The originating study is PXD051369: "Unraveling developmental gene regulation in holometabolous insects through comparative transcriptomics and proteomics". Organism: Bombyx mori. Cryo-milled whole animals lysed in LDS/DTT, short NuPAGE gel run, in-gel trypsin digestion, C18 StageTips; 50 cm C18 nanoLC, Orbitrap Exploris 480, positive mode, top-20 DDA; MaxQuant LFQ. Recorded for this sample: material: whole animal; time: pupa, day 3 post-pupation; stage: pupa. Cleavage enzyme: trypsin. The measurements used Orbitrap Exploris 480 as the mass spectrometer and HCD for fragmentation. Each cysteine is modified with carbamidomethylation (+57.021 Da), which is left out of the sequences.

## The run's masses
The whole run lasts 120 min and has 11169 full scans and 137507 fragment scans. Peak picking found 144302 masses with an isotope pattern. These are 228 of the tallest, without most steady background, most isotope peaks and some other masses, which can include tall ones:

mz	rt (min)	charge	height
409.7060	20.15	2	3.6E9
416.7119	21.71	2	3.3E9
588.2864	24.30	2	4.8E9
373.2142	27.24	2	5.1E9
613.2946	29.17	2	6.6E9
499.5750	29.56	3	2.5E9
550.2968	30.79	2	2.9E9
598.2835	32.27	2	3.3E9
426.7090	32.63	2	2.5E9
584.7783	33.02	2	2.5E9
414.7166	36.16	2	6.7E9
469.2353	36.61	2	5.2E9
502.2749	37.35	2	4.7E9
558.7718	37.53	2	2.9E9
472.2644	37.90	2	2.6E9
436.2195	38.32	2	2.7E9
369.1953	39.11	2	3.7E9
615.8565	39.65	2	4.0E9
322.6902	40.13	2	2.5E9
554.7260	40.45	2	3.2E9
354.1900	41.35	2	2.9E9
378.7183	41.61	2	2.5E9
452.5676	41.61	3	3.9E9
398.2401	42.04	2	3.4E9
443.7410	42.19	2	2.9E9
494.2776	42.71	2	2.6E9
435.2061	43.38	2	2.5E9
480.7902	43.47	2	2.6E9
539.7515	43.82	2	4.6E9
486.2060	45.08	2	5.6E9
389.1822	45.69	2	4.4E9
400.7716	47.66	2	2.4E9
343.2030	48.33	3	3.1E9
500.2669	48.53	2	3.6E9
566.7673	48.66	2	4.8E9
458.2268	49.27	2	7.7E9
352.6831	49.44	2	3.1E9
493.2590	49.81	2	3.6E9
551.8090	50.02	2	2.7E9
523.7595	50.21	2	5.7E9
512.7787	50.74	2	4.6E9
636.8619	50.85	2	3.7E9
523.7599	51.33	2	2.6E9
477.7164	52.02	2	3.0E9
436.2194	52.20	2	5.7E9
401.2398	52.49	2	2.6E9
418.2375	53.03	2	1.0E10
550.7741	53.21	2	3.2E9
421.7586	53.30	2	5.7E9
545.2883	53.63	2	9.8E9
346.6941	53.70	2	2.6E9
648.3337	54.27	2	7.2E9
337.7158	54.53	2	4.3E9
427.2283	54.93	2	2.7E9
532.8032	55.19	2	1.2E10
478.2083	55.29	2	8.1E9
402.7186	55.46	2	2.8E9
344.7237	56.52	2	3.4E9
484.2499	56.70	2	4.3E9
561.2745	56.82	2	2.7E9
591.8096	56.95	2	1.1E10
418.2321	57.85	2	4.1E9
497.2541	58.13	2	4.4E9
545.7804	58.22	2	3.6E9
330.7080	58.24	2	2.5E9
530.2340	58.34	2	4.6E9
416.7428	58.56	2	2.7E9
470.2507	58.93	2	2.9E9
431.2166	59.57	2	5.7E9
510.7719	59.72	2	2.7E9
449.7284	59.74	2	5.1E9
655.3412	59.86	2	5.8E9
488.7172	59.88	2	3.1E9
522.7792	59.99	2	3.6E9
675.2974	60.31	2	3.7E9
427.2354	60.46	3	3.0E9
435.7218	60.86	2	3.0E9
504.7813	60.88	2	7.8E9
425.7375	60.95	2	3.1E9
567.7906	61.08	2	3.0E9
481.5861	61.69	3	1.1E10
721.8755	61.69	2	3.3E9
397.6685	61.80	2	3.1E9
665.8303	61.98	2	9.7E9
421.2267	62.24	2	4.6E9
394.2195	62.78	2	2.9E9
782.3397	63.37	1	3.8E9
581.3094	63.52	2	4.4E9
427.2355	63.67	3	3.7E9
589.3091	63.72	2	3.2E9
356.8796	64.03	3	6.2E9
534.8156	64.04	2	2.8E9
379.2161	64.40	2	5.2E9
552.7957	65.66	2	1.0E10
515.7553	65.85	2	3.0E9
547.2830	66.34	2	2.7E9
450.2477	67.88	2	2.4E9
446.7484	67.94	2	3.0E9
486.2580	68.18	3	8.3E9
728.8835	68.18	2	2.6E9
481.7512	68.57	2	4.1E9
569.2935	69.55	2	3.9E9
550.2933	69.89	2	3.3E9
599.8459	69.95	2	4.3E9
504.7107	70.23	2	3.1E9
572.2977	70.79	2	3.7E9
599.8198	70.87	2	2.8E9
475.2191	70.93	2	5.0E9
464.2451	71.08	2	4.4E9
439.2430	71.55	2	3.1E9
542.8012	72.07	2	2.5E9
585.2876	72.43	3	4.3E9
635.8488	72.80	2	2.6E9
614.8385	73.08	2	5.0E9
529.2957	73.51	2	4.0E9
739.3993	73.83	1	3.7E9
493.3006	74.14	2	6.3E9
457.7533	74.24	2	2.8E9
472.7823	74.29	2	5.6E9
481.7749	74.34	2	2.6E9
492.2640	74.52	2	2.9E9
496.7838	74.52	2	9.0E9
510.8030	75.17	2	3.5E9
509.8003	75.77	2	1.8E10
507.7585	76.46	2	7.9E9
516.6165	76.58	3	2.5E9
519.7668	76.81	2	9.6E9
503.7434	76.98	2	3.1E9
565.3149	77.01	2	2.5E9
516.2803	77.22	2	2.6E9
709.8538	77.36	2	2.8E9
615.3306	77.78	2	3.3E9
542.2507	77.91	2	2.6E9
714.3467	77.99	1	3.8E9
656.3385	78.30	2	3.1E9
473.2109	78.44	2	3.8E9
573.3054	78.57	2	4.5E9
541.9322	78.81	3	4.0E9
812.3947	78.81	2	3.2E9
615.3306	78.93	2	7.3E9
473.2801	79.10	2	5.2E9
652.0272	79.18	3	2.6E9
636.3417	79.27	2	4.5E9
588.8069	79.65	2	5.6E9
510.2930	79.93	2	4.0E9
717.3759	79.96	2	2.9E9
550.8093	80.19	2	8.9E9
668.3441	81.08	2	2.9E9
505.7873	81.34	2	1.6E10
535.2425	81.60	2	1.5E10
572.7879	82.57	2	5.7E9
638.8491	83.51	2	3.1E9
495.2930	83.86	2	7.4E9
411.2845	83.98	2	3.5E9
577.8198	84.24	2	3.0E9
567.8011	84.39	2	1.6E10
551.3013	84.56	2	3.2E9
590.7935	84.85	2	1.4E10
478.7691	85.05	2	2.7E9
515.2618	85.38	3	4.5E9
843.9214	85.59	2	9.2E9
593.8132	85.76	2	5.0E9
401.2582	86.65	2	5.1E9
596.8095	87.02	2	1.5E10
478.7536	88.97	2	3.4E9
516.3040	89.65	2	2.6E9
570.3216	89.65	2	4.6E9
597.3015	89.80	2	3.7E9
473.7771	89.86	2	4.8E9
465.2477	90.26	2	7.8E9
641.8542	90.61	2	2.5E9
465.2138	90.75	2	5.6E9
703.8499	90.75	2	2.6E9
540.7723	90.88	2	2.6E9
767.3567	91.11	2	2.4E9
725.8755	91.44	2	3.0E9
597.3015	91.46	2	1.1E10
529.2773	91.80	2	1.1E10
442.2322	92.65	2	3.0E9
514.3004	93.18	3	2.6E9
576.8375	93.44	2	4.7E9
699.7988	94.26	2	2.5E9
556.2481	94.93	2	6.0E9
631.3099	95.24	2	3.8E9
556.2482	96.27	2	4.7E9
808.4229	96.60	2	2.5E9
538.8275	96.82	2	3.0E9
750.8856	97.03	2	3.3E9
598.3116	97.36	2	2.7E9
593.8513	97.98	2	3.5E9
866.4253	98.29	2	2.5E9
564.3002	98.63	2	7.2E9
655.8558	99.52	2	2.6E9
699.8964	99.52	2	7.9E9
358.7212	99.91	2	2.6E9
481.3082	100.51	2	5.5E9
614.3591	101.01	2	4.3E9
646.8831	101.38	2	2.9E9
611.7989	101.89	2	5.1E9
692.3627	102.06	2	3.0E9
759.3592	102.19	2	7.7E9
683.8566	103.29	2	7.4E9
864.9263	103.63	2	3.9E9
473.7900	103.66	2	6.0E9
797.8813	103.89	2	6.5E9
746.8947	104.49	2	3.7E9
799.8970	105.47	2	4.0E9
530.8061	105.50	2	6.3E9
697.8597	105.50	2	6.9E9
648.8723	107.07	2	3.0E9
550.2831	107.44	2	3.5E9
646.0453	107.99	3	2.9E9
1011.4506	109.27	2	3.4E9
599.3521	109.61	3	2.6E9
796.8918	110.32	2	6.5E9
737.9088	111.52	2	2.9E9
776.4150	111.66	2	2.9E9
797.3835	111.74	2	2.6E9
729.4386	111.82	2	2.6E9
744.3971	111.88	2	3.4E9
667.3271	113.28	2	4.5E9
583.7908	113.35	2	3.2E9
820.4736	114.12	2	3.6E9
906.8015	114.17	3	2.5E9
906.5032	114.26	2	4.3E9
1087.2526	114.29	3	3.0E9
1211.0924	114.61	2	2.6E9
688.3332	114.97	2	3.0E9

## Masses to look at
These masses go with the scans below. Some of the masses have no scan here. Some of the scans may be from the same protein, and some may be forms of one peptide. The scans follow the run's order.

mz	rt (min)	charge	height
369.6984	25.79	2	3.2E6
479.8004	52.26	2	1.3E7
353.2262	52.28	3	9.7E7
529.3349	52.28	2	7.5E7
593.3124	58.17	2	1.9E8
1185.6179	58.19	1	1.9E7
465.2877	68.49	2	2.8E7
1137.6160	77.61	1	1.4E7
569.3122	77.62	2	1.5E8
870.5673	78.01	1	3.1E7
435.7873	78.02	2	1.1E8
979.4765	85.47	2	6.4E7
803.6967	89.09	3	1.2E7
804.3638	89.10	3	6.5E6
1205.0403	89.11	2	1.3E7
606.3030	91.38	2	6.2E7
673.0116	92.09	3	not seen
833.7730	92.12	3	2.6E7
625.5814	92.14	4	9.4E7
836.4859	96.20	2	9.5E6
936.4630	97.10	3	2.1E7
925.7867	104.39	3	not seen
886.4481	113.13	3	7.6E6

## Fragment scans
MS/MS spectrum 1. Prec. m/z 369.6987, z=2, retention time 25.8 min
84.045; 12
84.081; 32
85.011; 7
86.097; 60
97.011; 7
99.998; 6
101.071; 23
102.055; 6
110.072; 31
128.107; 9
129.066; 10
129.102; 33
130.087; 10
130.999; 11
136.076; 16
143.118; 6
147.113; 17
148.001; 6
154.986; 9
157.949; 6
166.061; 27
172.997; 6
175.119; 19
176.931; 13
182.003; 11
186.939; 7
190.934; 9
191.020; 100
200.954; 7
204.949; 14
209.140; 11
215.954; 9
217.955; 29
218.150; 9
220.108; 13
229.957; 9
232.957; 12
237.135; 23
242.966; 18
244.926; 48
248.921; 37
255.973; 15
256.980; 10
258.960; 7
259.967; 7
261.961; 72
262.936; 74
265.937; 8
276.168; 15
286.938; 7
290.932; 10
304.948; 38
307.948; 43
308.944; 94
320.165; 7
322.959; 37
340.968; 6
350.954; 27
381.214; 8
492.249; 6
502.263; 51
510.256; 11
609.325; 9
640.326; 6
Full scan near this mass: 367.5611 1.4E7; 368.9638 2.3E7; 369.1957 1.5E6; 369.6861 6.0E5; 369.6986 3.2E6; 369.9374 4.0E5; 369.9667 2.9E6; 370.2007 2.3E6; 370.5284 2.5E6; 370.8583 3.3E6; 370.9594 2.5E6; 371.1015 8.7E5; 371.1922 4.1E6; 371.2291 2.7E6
Top hit: GAVEYAK with an M+1 precursor, highly likely, 85%
Peak annotations: imm E-H2O at 84.045 | imm K-NH3 at 84.081 | a_2 at 101.071 | imm E at 102.055 | b_2 at 129.066 | y_1-H2O at 129.102 | y_1-NH3 at 130.087 | imm Y at 136.076 | y_1 at 147.113 | y_2 at 218.150 | y_3 at 381.214 | y_4-H2O at 492.249 | y_4 at 510.256 | y_5 at 609.325

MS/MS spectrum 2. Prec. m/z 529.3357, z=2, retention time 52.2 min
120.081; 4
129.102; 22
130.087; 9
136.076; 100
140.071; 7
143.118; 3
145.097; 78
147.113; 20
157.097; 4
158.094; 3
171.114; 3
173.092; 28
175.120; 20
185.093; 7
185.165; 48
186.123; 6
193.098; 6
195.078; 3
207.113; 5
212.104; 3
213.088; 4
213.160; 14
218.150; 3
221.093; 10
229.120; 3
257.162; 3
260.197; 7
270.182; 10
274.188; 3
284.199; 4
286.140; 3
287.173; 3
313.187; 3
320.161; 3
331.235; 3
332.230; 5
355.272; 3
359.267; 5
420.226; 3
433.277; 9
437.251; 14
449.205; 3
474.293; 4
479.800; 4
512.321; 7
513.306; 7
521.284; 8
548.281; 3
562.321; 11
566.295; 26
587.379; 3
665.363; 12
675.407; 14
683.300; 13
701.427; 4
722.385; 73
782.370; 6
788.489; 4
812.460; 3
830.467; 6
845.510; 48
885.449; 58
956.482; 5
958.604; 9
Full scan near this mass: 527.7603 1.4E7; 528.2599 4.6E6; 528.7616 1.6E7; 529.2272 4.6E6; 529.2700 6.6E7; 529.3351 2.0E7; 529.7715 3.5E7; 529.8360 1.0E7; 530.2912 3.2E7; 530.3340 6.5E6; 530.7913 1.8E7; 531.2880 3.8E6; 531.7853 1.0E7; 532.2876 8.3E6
Top hit: VLGLIETGKK, almost certain, 99%
Peak annotations: y_1-H2O at 129.102 | y_1-NH3 at 130.087 | y_1 at 147.113 | a_2 at 185.165 | b_2 at 213.160 | b_3 at 270.182 | int(LGL) at 284.199 | int(TGK) at 287.173 | y_3 at 332.230 | y_4 at 433.277 | y_9^2 at 479.800 | y_5 at 562.321 | y_6 at 675.407 | y_7 at 788.489 | y_8 at 845.510 | y_9 at 958.604
Apparently also in the isolation window: TAYGVEYVR/2 at m/z 529.27, with b_2 at 173.092 | y_1 at 175.120 | y_2 at 274.188 | y_3 at 437.251 | y_4 at 566.295 | y_5 at 665.363 | y_6 at 722.385 | y_7 at 885.449 | y_8 at 956.482

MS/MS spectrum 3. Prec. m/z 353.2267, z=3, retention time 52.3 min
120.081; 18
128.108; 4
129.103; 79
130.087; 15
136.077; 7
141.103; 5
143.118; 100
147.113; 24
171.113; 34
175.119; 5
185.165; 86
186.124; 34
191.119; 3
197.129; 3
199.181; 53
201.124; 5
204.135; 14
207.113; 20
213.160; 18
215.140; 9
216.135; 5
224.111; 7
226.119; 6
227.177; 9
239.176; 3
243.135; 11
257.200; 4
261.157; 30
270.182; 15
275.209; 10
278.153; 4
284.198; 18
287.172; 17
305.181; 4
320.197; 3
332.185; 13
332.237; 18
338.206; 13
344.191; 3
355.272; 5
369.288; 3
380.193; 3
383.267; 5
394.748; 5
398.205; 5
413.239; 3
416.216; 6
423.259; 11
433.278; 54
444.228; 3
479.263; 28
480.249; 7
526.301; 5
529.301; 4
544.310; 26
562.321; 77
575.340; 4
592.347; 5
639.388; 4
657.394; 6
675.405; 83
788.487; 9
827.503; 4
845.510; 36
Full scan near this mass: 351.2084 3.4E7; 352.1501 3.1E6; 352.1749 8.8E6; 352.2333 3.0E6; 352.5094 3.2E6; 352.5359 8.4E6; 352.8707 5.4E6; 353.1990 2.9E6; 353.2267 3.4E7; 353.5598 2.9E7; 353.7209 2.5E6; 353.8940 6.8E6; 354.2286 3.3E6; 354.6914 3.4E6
Same neutral mass as scan 2, in a different charge state and at about the same time. Shared peaks include that scan's b_2, b_3, y_1, y_4, y_5, y_6, y_7 and y_8.
Top hit: VLGLIETGKK, almost certain, 99%
Peak annotations: y_1-H2O at 129.103 | y_1-NH3 at 130.087 | int(LG-CO) at 143.118 | y_1 at 147.113 | int(LG) at 171.113 | a_2 at 185.165 | int(GK) at 186.124 | int(LI-CO) at 199.181 | b_2 at 213.160 | int(IE-CO) at 215.140 | int(LI) at 227.177 | int(IE) at 243.135 | y_2-H2O at 257.200 | b_3 at 270.182 | y_2 at 275.209 | int(LGL) at 284.198 | int(TGK) at 287.172 | y_6^2 at 338.206 | a_4 at 355.272 | b_4 at 383.267 | y_7^2 at 394.748 | int(GLIE) at 413.239 | int(ETGK) at 416.216 | y_8^2 at 423.259 | y_4 at 433.278 | y_5-H2O at 544.310 | y_5 at 562.321 | y_6-H2O at 657.394 | y_6 at 675.405 | y_7 at 788.487 | y_8-H2O at 827.503 | y_8 at 845.510

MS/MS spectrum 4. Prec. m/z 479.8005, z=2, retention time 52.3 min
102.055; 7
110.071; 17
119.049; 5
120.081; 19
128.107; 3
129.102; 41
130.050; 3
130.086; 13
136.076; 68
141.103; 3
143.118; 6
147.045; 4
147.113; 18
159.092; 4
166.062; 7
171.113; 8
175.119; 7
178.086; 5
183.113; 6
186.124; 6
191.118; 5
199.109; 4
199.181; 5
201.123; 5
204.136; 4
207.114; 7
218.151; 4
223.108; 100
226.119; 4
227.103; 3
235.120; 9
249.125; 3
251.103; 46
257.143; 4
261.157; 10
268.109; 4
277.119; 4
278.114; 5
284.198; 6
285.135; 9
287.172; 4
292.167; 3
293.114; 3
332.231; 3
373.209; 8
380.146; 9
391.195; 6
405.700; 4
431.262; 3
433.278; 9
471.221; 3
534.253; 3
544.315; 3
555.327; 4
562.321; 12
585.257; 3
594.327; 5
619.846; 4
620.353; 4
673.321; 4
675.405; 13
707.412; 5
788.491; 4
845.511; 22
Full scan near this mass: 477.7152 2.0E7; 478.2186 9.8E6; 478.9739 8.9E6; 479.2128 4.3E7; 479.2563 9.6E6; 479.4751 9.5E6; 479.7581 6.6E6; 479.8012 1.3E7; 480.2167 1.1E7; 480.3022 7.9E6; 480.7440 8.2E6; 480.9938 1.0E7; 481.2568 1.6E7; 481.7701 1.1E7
Compared with scan 2, this peptide measures about 99.07 Da lighter. The two peak together, so the shorter may have broken off the longer in the ion source. Shared peaks include that scan's y_1, y_3, y_4, y_5, y_6, y_7 and y_8. Moved by the same mass: that scan's b_3 to 171.113 (b_2 here).
Top hit: LGLIETGKK, almost certain, 99%
Peak annotations: imm E at 102.055 | y_1-H2O at 129.102 | y_1-NH3 at 130.086 | a_2 at 143.118 | y_1 at 147.113 | b_2 at 171.113 | b_3 at 284.198 | y_3 at 332.231 | y_4 at 433.278 | y_5-H2O at 544.315 | y_5 at 562.321 | y_6 at 675.405 | y_7 at 788.491 | y_8 at 845.511

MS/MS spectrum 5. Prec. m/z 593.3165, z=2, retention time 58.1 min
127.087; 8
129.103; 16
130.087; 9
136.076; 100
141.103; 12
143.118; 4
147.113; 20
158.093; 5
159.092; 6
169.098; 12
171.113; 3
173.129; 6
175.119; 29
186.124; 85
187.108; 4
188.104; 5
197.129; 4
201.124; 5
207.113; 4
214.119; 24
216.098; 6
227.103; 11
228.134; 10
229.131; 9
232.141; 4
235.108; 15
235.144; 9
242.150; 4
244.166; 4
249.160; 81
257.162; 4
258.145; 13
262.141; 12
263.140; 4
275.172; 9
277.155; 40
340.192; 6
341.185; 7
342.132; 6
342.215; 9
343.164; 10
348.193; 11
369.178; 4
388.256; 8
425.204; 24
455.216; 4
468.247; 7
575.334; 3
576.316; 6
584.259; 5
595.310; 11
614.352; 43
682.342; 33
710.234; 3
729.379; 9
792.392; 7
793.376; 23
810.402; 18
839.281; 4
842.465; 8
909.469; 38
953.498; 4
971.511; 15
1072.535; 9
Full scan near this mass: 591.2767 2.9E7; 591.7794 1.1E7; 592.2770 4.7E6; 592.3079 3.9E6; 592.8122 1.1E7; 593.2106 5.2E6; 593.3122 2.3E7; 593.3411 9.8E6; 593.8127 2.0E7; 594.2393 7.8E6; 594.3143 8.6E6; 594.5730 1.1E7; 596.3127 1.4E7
Top hit: LYVQSGIYDK, highly likely, 90%
Peak annotations: y_1-H2O at 129.103 | y_1-NH3 at 130.087 | imm Y at 136.076 | int(GI-CO) at 143.118 | y_1 at 147.113 | int(GI) at 171.113 | int(QS-CO) at 188.104 | int(QS) at 216.098 | int(VQ) at 228.134 | int(YV-CO) at 235.144 | a_2 at 249.160 | int(SGI) at 258.145 | y_2 at 262.141 | int(YV) at 263.140 | b_2 at 277.155 | y_3 at 425.204 | y_5 at 595.310 | y_6 at 682.342 | y_7-H2O at 792.392 | y_7-NH3 at 793.376 | y_7 at 810.402 | y_8 at 909.469 | y_9 at 1072.535

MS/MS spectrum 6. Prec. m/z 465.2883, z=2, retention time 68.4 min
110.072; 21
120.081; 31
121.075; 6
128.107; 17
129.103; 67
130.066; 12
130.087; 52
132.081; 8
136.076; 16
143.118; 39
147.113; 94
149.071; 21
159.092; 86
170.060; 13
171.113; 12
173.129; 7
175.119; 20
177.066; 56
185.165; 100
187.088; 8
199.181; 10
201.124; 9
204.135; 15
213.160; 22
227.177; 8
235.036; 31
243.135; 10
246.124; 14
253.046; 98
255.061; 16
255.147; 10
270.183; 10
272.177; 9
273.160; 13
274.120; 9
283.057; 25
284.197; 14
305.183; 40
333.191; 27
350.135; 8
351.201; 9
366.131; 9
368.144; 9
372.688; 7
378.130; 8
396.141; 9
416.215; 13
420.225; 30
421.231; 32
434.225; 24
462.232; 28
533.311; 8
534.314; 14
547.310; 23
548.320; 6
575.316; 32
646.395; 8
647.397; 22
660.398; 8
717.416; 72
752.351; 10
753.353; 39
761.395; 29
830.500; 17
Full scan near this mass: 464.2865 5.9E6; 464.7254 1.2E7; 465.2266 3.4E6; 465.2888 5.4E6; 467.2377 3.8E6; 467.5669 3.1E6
Relative to scan 2, the neutral mass is about 128.09 Da lighter. Recurring here: that scan's b_2, b_3 and y_1. Moved by the same mass: scan 2's y_3 to 204.135 (y_2 here), y_4 to 305.183 (y_3 here), y_5 to 434.225 (y_4 here), y_6 to 547.310 (y_5 here), y_7 to 660.398 (y_6 here).
Top hit: VLGLIETGK, almost certain, 99%
Peak annotations: y_1-H2O at 129.103 | y_1-NH3 at 130.087 | y_1 at 147.113 | a_2 at 185.165 | y_2 at 204.135 | b_2 at 213.160 | b_3 at 270.183 | int(LGL) at 284.197 | y_3 at 305.183 | y_4-H2O at 416.215 | y_4 at 434.225 | y_5 at 547.310 | y_6 at 660.398 | y_7 at 717.416 | y_8 at 830.500

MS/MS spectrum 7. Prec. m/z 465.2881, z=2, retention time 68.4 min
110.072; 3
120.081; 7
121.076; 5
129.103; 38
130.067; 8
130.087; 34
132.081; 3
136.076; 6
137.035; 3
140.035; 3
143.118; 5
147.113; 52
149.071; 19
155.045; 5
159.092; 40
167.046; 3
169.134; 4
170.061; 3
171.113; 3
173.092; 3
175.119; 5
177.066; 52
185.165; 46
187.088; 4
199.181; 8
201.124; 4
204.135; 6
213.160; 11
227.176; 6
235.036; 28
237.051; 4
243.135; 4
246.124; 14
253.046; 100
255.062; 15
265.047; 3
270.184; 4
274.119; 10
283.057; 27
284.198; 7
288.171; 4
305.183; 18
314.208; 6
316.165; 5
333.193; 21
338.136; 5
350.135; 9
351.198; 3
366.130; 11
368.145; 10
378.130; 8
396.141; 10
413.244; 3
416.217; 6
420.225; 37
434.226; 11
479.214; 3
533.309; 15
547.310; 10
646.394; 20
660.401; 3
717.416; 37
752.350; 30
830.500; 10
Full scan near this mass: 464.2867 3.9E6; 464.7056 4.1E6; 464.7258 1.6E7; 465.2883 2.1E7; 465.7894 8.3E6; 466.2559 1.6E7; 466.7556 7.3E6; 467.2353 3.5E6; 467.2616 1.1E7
Same precursor as scan 6 and at about the same time. The peaks in common include that scan's y_1, y_2, y_3, y_4, y_5, y_6, y_7 and y_8.
Top hit: VLGLIETGK, almost certain, 99%
Peak annotations: y_1-H2O at 129.103 | y_1-NH3 at 130.087 | y_1 at 147.113 | a_2 at 185.165 | y_2 at 204.135 | b_2 at 213.160 | b_3 at 270.184 | int(LGL) at 284.198 | y_3 at 305.183 | y_4-H2O at 416.217 | y_4 at 434.226 | y_5 at 547.310 | y_6 at 660.401 | y_7 at 717.416 | y_8 at 830.500

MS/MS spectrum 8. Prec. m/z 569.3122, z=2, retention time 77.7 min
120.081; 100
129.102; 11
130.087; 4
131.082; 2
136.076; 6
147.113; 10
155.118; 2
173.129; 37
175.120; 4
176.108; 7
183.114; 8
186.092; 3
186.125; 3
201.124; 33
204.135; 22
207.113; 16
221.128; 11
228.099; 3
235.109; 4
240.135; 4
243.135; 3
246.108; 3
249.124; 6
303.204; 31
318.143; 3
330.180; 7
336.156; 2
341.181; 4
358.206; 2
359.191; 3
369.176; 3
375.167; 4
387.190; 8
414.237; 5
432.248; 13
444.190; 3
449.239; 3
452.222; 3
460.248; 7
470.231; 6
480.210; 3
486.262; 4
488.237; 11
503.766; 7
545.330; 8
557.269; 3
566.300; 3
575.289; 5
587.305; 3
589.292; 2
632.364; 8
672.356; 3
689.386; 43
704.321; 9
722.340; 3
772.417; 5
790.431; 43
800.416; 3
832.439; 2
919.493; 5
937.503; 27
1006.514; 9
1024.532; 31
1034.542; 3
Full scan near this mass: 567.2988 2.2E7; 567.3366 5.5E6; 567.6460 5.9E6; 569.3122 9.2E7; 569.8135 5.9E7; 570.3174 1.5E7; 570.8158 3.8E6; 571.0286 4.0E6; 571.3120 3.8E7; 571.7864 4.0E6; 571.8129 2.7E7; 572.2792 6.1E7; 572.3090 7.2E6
Top hit: ISFTGSLEVGK, almost certain, 99%
Peak annotations: imm F at 120.081 | y_1-H2O at 129.102 | y_1-NH3 at 130.087 | y_1 at 147.113 | a_2 at 173.129 | b_2-H2O at 183.114 | y_2-H2O at 186.125 | b_2 at 201.124 | y_2 at 204.135 | int(SF-CO) at 207.113 | int(FT-CO) at 221.128 | int(TGS-H2O) at 228.099 | int(SF) at 235.109 | int(LE) at 243.135 | int(TGS) at 246.108 | int(FT) at 249.124 | y_3 at 303.204 | int(SFT-H2O) at 318.143 | b_3-H2O at 330.180 | int(SFT) at 336.156 | int(TGSL) at 359.191 | int(GSLE) at 387.190 | y_4-H2O at 414.237 | y_4 at 432.248 | b_4 at 449.239 | y_9-H2O^2 at 460.248 | y_10-H2O^2 at 503.766 | y_5 at 545.330 | b_6-H2O at 575.289 | y_6 at 632.364 | y_7-NH3 at 672.356 | y_7 at 689.386 | y_8-H2O at 772.417 | y_8 at 790.431 | y_9-H2O at 919.493 | y_9 at 937.503 | y_10-H2O at 1006.514 | y_10 at 1024.532

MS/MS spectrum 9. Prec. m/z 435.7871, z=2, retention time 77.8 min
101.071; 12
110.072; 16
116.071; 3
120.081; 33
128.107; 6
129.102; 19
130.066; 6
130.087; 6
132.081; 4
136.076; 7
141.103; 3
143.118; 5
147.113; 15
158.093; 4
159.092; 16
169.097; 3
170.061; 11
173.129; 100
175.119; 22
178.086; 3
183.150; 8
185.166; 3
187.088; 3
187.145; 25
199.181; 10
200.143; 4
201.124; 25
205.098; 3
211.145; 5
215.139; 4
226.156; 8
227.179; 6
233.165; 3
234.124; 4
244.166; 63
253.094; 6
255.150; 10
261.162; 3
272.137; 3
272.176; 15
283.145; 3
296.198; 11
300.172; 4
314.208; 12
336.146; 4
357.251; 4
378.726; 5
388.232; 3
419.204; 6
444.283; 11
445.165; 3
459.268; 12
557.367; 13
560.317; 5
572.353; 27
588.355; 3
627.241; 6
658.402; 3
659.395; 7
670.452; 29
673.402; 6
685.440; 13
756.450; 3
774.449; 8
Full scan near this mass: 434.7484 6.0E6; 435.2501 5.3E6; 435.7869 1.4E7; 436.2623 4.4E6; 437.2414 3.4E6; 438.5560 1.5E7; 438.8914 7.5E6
Top hit: TVIISLPK, almost certain, 99%
Peak annotations: y_1-H2O at 129.102 | y_1-NH3 at 130.087 | y_1 at 147.113 | a_2 at 173.129 | int(LP-CO) at 183.150 | b_2 at 201.124 | int(LP) at 211.145 | y_2-H2O at 226.156 | y_2 at 244.166 | b_3-H2O at 296.198 | b_3 at 314.208 | y_3 at 357.251 | y_4 at 444.283 | y_5 at 557.367 | y_6 at 670.452

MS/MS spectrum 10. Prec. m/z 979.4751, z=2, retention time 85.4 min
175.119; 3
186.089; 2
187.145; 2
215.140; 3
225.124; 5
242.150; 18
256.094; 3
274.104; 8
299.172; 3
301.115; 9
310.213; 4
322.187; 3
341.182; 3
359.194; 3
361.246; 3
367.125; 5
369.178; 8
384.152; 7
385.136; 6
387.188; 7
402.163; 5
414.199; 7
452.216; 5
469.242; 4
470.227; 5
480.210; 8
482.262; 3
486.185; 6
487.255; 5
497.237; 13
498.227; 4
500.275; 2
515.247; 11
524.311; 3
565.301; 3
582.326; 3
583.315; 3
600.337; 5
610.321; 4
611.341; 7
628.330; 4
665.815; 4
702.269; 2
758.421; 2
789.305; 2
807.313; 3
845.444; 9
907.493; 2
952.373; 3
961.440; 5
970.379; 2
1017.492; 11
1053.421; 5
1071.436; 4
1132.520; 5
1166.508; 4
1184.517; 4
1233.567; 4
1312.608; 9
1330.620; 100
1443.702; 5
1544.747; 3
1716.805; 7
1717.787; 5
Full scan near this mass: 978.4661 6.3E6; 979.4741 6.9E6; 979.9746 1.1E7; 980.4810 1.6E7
Top hit: IQGDTIPTDGDSFSYTLK, almost certain, 99%
Peak annotations: int(QG) at 186.089 | int(TI-CO) at 187.145 | int(TI) at 215.140 | b_2-NH3 at 225.124 | b_2 at 242.150 | int(GDT-H2O) at 256.094 | int(GDT) at 274.104 | b_3 at 299.172 | int(QGD) at 301.115 | y_3 at 361.246 | int(GDTI) at 387.188 | int(QGDT) at 402.163 | b_4 at 414.199 | int(PTDGD) at 486.185 | a_5 at 487.255 | b_5-H2O at 497.237 | b_5 at 515.247 | y_4 at 524.311 | a_6 at 600.337 | b_6-H2O at 610.321 | y_5 at 611.341 | b_6 at 628.330 | y_12^2 at 665.815 | y_7 at 845.444 | y_9 at 1017.492 | y_10 at 1132.520 | y_11 at 1233.567 | y_12-H2O at 1312.608 | y_12 at 1330.620 | y_13 at 1443.702 | y_14 at 1544.747 | y_16 at 1716.805

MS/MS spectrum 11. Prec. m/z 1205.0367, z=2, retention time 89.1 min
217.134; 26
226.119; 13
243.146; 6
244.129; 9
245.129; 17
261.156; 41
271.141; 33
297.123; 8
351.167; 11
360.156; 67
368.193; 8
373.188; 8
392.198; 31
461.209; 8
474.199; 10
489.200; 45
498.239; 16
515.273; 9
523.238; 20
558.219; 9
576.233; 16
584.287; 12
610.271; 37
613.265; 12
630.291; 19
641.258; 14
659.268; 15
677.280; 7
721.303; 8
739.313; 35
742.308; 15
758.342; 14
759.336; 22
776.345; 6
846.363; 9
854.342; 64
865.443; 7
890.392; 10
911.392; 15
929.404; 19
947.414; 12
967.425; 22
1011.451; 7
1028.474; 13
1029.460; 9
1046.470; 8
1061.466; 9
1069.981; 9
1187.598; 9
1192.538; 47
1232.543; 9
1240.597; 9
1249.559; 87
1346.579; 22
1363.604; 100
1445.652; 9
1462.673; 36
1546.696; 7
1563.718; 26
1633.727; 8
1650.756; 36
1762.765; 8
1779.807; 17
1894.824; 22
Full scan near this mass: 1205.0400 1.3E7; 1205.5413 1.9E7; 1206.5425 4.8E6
Top hit: VGNPFDESTVNGPQIDESMMNK, almost certain, 99%
Peak annotations: int(PF-CO) at 217.134 | int(PQ) at 226.119 | a_3 at 243.146 | y_2-NH3 at 244.129 | int(PF) at 245.129 | y_2 at 261.156 | b_3 at 271.141 | b_4-NH3 at 351.167 | int(PFD) at 360.156 | b_4 at 368.193 | y_3 at 392.198 | int(NPFD) at 474.199 | int(PFDE) at 489.200 | b_5-NH3 at 498.239 | y_4 at 523.238 | int(PFDES) at 576.233 | y_5 at 610.271 | b_6-NH3 at 613.265 | b_6 at 630.291 | int(PFDEST) at 677.280 | y_6-H2O at 721.303 | y_6 at 739.313 | b_7-NH3 at 742.308 | b_7 at 759.336 | b_8 at 846.363 | y_7 at 854.342 | b_9-H2O at 929.404 | b_9 at 947.414 | y_8 at 967.425 | b_10-H2O at 1028.474 | b_10-NH3 at 1029.460 | y_19-NH3^2 at 1061.466 | y_19^2 at 1069.981 | y_10 at 1192.538 | y_11-NH3 at 1232.543 | y_11 at 1249.559 | y_12-NH3 at 1346.579 | y_12 at 1363.604 | y_13-NH3 at 1445.652 | y_13 at 1462.673 | y_14-NH3 at 1546.696 | y_14 at 1563.718 | y_15-NH3 at 1633.727 | y_15 at 1650.756 | y_16-NH3 at 1762.765 | y_16 at 1779.807 | y_17 at 1894.824

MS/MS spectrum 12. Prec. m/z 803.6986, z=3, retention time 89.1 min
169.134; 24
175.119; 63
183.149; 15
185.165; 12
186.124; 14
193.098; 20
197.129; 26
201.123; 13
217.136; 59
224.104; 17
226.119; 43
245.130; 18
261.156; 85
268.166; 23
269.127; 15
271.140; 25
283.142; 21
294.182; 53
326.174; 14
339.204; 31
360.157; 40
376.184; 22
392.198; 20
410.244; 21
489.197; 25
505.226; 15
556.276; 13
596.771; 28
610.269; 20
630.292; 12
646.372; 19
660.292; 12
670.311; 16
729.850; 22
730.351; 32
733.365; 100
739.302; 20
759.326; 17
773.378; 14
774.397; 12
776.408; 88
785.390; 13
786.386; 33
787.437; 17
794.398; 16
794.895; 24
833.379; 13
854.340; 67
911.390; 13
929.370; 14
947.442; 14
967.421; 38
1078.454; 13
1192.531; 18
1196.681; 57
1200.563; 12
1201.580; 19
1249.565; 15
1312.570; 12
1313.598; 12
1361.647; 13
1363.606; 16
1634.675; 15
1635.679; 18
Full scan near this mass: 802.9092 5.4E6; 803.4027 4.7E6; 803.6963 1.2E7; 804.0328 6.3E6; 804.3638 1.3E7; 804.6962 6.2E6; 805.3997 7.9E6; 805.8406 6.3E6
The same neutral mass as scan 11, in a different charge state and at about the same time. The peaks in common include scan 11's y_3, y_5, y_6, y_7, y_8, y_10, y_11 and y_12.
Top hit: VGNPFDESTVNGPQIDESMMNK, almost certain, 99%
Peak annotations: y_2 at 261.156 | int(GNP) at 269.127 | b_3 at 271.140 | int(GPQ) at 283.142 | int(PQI) at 339.204 | int(PFD) at 360.157 | y_3 at 392.198 | int(PFDE) at 489.197 | y_4-H2O at 505.226 | y_10^2 at 596.771 | y_5 at 610.269 | b_6 at 630.292 | y_6 at 739.302 | b_7 at 759.326 | y_7 at 854.340 | y_8 at 967.421 | y_9-NH3 at 1078.454 | y_10 at 1192.531 | y_11 at 1249.565 | y_12 at 1363.606

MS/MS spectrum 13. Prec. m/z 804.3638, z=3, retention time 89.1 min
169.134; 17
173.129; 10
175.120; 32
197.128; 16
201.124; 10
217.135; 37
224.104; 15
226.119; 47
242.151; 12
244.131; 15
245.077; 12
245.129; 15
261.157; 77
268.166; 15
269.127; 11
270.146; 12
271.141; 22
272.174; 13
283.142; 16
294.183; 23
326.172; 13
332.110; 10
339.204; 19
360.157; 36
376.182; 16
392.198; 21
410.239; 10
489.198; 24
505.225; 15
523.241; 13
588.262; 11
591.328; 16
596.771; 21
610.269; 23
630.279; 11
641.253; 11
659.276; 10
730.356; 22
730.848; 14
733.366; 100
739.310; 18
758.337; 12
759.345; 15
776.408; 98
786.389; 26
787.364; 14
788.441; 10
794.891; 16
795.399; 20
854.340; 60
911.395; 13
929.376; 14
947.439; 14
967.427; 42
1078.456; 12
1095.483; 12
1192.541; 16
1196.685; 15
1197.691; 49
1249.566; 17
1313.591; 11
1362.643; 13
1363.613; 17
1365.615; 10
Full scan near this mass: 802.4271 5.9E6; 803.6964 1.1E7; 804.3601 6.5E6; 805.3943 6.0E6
Top hit: VGNPFDESTVNGPQIDESMMNK with an M+2 precursor, almost certain, 98%
Peak annotations: y_2-NH3 at 244.131 | y_2 at 261.157 | int(GNP) at 269.127 | b_3 at 271.141 | int(GPQ) at 283.142 | int(DES) at 332.110 | int(PQI) at 339.204 | int(PFD) at 360.157 | y_3 at 392.198 | int(PFDE) at 489.198 | y_4-H2O at 505.225 | y_4 at 523.241 | y_10-NH3^2 at 588.262 | y_10^2 at 596.771 | y_5 at 610.269 | b_6 at 630.279 | y_6 at 739.310 | b_7 at 759.345 | y_7 at 854.340 | y_8 at 967.427 | y_9-NH3 at 1078.456 | y_9 at 1095.483 | y_10 at 1192.541 | y_11 at 1249.566 | y_12 at 1363.613

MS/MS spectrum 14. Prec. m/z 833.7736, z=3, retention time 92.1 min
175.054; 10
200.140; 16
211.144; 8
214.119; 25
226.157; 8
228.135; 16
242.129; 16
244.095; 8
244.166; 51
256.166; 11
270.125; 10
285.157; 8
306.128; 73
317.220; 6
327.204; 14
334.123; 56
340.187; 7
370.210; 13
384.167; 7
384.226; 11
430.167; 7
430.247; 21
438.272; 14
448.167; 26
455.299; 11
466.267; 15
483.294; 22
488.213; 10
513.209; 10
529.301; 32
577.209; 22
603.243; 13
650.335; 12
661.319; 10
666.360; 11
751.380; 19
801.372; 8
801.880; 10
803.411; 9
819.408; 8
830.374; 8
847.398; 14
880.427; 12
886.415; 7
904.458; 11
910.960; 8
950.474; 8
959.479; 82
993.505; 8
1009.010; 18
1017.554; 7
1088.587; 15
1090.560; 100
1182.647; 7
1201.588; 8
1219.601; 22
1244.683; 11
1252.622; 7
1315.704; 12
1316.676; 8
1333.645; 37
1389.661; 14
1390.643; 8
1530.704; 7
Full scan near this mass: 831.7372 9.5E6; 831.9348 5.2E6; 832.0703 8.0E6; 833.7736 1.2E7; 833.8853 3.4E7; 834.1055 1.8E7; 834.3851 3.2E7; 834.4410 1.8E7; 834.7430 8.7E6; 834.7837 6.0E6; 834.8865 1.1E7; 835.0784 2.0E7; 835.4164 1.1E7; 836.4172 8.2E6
Top hit: GVVNIVPGFGEDAGVALTHHPDVAK, almost certain, 99%
Peak annotations: y_2-H2O at 200.140 | int(AGV) at 228.135 | int(DAG) at 244.095 | b_3 at 256.166 | y_3 at 317.220 | int(VNI) at 327.204 | b_4 at 370.210 | a_5 at 455.299 | b_5-NH3 at 466.267 | b_5 at 483.294 | int(PGFGE) at 488.213 | y_5 at 529.301 | int(PGFGED) at 603.243 | y_6 at 666.360 | y_7 at 803.411 | y_8 at 904.458 | y_18^2 at 910.960 | y_19-H2O^2 at 950.474 | y_19^2 at 959.479 | y_20^2 at 1009.010 | y_9 at 1017.554 | y_10 at 1088.587 | y_12 at 1244.683 | y_13 at 1315.704

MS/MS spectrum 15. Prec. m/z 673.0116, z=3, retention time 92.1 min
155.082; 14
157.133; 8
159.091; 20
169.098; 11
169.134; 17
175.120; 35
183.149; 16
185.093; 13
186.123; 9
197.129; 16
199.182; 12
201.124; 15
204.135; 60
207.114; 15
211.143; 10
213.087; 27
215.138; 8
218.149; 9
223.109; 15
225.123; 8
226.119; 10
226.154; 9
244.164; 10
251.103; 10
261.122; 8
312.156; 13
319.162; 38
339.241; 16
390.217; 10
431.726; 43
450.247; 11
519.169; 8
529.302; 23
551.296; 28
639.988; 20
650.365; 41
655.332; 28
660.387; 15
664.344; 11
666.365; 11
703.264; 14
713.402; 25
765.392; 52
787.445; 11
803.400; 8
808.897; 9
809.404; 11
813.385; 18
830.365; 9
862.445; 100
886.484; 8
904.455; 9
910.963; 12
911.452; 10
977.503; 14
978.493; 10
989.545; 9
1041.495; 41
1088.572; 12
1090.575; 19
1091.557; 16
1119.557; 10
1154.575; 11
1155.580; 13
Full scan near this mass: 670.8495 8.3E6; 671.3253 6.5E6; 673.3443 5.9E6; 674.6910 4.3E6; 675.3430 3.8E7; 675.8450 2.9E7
Against scan 14, the neutral mass is about 482.29 Da lighter. Shared peaks include scan 14's y_5, y_6, y_7, y_8, y_10 and y_18^2.
Top hit: VPGFGEDAGVALTHHPDVAK, highly likely, 90%; or KPLPM[Oxidation]DDIDLPDVTQFR with an M+1 precursor, less likely, 5%
The evidence is split between these peptides.
Peak annotations (best match): a_2 at 169.134 | b_2 at 197.129 | y_2-NH3 at 201.124 | y_2 at 218.149 | a_3 at 226.154 | y_5 at 529.302 | y_19^3 at 639.988 | y_6 at 666.365 | y_7 at 803.400 | y_16^2 at 808.897 | y_16^2 M+1 at 809.404 | b_9 at 830.365 | y_8 at 904.455 | y_18^2 at 910.963 | y_10 at 1088.572

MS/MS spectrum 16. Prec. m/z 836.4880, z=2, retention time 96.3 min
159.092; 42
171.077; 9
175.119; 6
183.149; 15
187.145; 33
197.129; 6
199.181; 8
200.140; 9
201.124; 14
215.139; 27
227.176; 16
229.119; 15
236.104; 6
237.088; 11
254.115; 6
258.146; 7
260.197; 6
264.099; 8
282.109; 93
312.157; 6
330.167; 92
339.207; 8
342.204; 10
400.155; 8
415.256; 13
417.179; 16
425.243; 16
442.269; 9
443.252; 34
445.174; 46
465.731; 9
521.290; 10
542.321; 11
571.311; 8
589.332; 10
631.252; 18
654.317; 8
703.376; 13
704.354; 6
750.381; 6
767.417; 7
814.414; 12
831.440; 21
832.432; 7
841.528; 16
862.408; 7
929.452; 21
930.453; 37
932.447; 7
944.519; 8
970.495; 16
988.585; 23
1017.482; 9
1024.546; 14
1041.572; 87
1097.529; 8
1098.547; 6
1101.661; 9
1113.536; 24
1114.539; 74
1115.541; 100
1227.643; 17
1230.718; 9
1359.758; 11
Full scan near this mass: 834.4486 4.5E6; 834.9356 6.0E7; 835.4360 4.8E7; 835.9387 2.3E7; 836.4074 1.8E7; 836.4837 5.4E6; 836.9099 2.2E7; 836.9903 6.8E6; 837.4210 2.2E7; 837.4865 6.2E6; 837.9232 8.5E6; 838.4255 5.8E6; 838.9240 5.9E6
Top hit: IAKEEIFGPVQSILK, highly likely, 90%
Peak annotations: y_2 at 260.197 | b_4-NH3 at 425.243 | b_4 at 442.269 | b_5 at 571.311 | y_8 at 841.528 | y_9 at 988.585 | y_10 at 1101.661 | y_11 at 1230.718 | y_12 at 1359.758
Apparently also in the isolation window: TIDLLPSPGAGNEWAK/2 at m/z 834.93, with b_2 at 215.139 | b_3 at 330.167 | b_4 at 443.252 | y_9 at 929.452 | y_11 at 1113.536

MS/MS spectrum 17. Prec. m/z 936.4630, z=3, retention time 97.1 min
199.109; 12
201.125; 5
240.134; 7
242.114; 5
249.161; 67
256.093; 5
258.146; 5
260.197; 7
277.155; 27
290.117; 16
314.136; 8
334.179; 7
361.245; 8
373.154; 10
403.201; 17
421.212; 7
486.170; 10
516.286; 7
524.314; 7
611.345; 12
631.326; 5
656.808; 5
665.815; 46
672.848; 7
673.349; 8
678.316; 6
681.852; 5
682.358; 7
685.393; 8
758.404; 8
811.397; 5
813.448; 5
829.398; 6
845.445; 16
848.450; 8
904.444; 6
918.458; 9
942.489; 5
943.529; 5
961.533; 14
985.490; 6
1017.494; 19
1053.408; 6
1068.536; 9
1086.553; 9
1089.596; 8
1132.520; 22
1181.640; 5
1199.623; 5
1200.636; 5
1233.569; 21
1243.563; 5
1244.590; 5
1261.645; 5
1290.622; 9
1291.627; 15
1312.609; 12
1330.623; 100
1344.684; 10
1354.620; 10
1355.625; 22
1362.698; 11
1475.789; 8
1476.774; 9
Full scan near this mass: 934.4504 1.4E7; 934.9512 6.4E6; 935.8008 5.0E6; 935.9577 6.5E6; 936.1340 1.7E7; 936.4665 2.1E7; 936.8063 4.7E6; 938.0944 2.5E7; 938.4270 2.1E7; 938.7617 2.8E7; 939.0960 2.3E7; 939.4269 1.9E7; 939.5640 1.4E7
Top hit: YLGSLADKIQGDTIPTDGDSFSYTLK with an M+2 precursor, highly likely, 90%
Peak annotations: int(PT) at 199.109 | int(SL) at 201.125 | int(LGS-H2O) at 240.134 | a_2 at 249.161 | int(LGS) at 258.146 | y_2 at 260.197 | b_2 at 277.155 | int(PTD) at 314.136 | b_3 at 334.179 | y_3 at 361.245 | b_4-H2O at 403.201 | b_4 at 421.212 | b_5-H2O at 516.286 | y_4 at 524.314 | y_5 at 611.345 | b_12^2 at 631.326 | y_12-H2O^2 at 656.808 | y_12^2 at 665.815 | b_13-H2O^2 at 672.848 | b_13-NH3^2 at 673.349 | b_13^2 at 681.852 | b_13^2 M+1 at 682.358 | y_6 at 758.404 | y_7 at 845.445 | b_8 at 848.450 | b_9-H2O at 943.529 | b_9 at 961.533 | y_9 at 1017.494 | b_10 at 1089.596 | y_10 at 1132.520 | y_11 at 1233.569 | b_12 at 1261.645 | y_12-H2O at 1312.609 | y_12 at 1330.623 | b_13-H2O at 1344.684 | b_13 at 1362.698 | b_14 at 1475.789

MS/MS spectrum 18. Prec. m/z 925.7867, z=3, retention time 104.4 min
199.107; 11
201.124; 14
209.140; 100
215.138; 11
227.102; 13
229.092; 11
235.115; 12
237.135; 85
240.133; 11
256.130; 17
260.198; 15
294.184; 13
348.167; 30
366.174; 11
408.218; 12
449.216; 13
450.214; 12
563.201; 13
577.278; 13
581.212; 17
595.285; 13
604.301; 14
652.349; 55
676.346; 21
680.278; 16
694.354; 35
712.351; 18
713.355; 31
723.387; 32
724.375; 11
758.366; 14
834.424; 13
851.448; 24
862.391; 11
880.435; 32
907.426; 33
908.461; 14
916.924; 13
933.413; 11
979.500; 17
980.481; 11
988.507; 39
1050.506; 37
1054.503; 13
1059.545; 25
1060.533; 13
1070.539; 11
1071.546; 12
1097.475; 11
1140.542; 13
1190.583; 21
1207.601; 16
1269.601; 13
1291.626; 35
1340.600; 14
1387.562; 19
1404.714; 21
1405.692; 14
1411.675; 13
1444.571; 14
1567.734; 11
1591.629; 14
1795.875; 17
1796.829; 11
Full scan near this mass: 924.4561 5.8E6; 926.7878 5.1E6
Top hit: HVEAGTVWVNNYLTMAHQAPFGGFK with an M+1 precursor, almost certain, 98%
Peak annotations: int(TV) at 201.124 | a_2 at 209.140 | int(LT) at 215.138 | int(NN) at 229.092 | b_2 at 237.135 | y_2 at 294.184 | b_3-H2O at 348.167 | b_3 at 366.174 | b_6-H2O at 577.278 | b_6 at 595.285 | b_11^2 at 604.301 | y_6 at 652.349 | b_7-H2O at 676.346 | b_7 at 694.354 | y_7 at 723.387 | y_8-NH3 at 834.424 | y_8 at 851.448 | b_8 at 880.435 | b_9 at 979.500 | y_9 at 988.507 | y_10 at 1059.545 | y_11 at 1190.583 | b_11 at 1207.601 | y_23^2 at 1269.601 | y_12 at 1291.626 | y_13 at 1404.714 | y_16 at 1795.875

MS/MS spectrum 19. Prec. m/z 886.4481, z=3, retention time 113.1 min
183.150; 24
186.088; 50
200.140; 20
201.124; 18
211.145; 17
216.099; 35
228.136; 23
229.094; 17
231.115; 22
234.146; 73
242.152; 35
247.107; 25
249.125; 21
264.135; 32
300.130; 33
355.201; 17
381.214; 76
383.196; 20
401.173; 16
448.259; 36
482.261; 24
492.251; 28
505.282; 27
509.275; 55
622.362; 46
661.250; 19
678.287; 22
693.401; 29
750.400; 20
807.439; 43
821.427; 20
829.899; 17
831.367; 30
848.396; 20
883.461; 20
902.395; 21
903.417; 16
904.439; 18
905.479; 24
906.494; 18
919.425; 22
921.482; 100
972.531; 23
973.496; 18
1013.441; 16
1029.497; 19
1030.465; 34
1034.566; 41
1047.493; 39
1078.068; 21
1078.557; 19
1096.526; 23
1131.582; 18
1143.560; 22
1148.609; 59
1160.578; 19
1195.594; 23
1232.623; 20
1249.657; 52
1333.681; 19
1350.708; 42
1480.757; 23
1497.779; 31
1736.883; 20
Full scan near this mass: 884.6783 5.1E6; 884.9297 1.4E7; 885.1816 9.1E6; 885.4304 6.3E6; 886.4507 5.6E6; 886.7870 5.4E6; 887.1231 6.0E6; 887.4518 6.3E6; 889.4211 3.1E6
Top hit: ANNTNYGLAAGIFTTNLNNALQFSK, almost certain, 99%
Peak annotations: b_2 at 186.088 | int(NL-CO) at 200.140 | int(NT) at 216.099 | int(NL) at 228.136 | int(NN) at 229.094 | int(FT-H2O) at 231.115 | y_2 at 234.146 | int(LQ) at 242.152 | int(FT) at 249.125 | b_3 at 300.130 | y_3 at 381.214 | b_4 at 401.173 | y_4-NH3 at 492.251 | y_4 at 509.275 | y_5 at 622.362 | b_6 at 678.287 | y_6 at 693.401 | y_7 at 807.439 | b_8-NH3 at 831.367 | b_8 at 848.396 | b_9-NH3 at 902.395 | y_17^2 at 905.479 | b_9 at 919.425 | y_8 at 921.482 | b_11-NH3 at 1030.465 | y_9 at 1034.566 | b_11 at 1047.493 | y_10-NH3 at 1131.582 | b_12-NH3 at 1143.560 | y_10 at 1148.609 | b_12 at 1160.578 | y_11-NH3 at 1232.623 | y_11 at 1249.657 | y_12-NH3 at 1333.681 | y_12 at 1350.708 | y_13-NH3 at 1480.757 | y_13 at 1497.779 | b_17 at 1736.883

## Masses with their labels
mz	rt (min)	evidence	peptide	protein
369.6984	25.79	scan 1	GAVEYAK with an M+1 precursor	Aldehyde dehydrogenase domain-containing protein (A0A8R2APB6)
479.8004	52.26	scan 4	LGLIETGKK	Aldehyde dehydrogenase domain-containing protein (A0A8R2APB6)
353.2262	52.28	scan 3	VLGLIETGKK	Aldehyde dehydrogenase domain-containing protein (A0A8R2APB6)
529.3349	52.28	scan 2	VLGLIETGKK	Aldehyde dehydrogenase domain-containing protein (A0A8R2APB6)
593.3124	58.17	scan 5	LYVQSGIYDK	Aldehyde dehydrogenase domain-containing protein (A0A8R2APB6)
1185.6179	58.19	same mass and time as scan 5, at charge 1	LYVQSGIYDK	Aldehyde dehydrogenase domain-containing protein (A0A8R2APB6)
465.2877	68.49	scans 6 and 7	VLGLIETGK	Aldehyde dehydrogenase domain-containing protein (A0A8R2APB6)
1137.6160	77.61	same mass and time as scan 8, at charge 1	ISFTGSLEVGK	Aldehyde dehydrogenase domain-containing protein (A0A8R2APB6)
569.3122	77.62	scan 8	ISFTGSLEVGK	Aldehyde dehydrogenase domain-containing protein (A0A8R2APB6)
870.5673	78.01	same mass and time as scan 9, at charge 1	TVIISLPK	Aldehyde dehydrogenase domain-containing protein (A0A8R2APB6)
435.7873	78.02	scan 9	TVIISLPK	Aldehyde dehydrogenase domain-containing protein (A0A8R2APB6)
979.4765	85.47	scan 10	IQGDTIPTDGDSFSYTLK	Aldehyde dehydrogenase domain-containing protein (A0A8R2APB6)
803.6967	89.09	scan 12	VGNPFDESTVNGPQIDESMMNK	Aldehyde dehydrogenase domain-containing protein (A0A8R2APB6)
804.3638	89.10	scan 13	VGNPFDESTVNGPQIDESMMNK with an M+2 precursor	Aldehyde dehydrogenase domain-containing protein (A0A8R2APB6)
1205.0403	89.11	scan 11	VGNPFDESTVNGPQIDESMMNK	Aldehyde dehydrogenase domain-containing protein (A0A8R2APB6)
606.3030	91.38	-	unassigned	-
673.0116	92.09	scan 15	VPGFGEDAGVALTHHPDVAK	Aldehyde dehydrogenase domain-containing protein (A0A8R2APB6)
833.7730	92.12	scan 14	GVVNIVPGFGEDAGVALTHHPDVAK	Aldehyde dehydrogenase domain-containing protein (A0A8R2APB6)
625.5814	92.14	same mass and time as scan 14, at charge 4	GVVNIVPGFGEDAGVALTHHPDVAK	Aldehyde dehydrogenase domain-containing protein (A0A8R2APB6)
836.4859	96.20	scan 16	IAKEEIFGPVQSILK	Aldehyde dehydrogenase domain-containing protein (A0A8R2APB6)
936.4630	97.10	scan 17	YLGSLADKIQGDTIPTDGDSFSYTLK with an M+2 precursor	Aldehyde dehydrogenase domain-containing protein (A0A8R2APB6)
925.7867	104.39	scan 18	HVEAGTVWVNNYLTMAHQAPFGGFK with an M+1 precursor	Aldehyde dehydrogenase domain-containing protein (A0A8R2APB6)
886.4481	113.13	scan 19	ANNTNYGLAAGIFTTNLNNALQFSK	Aldehyde dehydrogenase domain-containing protein (A0A8R2APB6)

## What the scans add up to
- Scans 1, 2, 3, 4, 5, 6, 7, 8, 9, 10, 11, 12, 13, 14, 15, 16, 17, 18 and 19: 15 peptides of Aldehyde dehydrogenase domain-containing protein (101740694, A0A8R2APB6). These scans cover residues 118-143, 203-238, 295-304, 308-314, 318-349, 382-396, 407-456 and 477-484 of its 486 residues.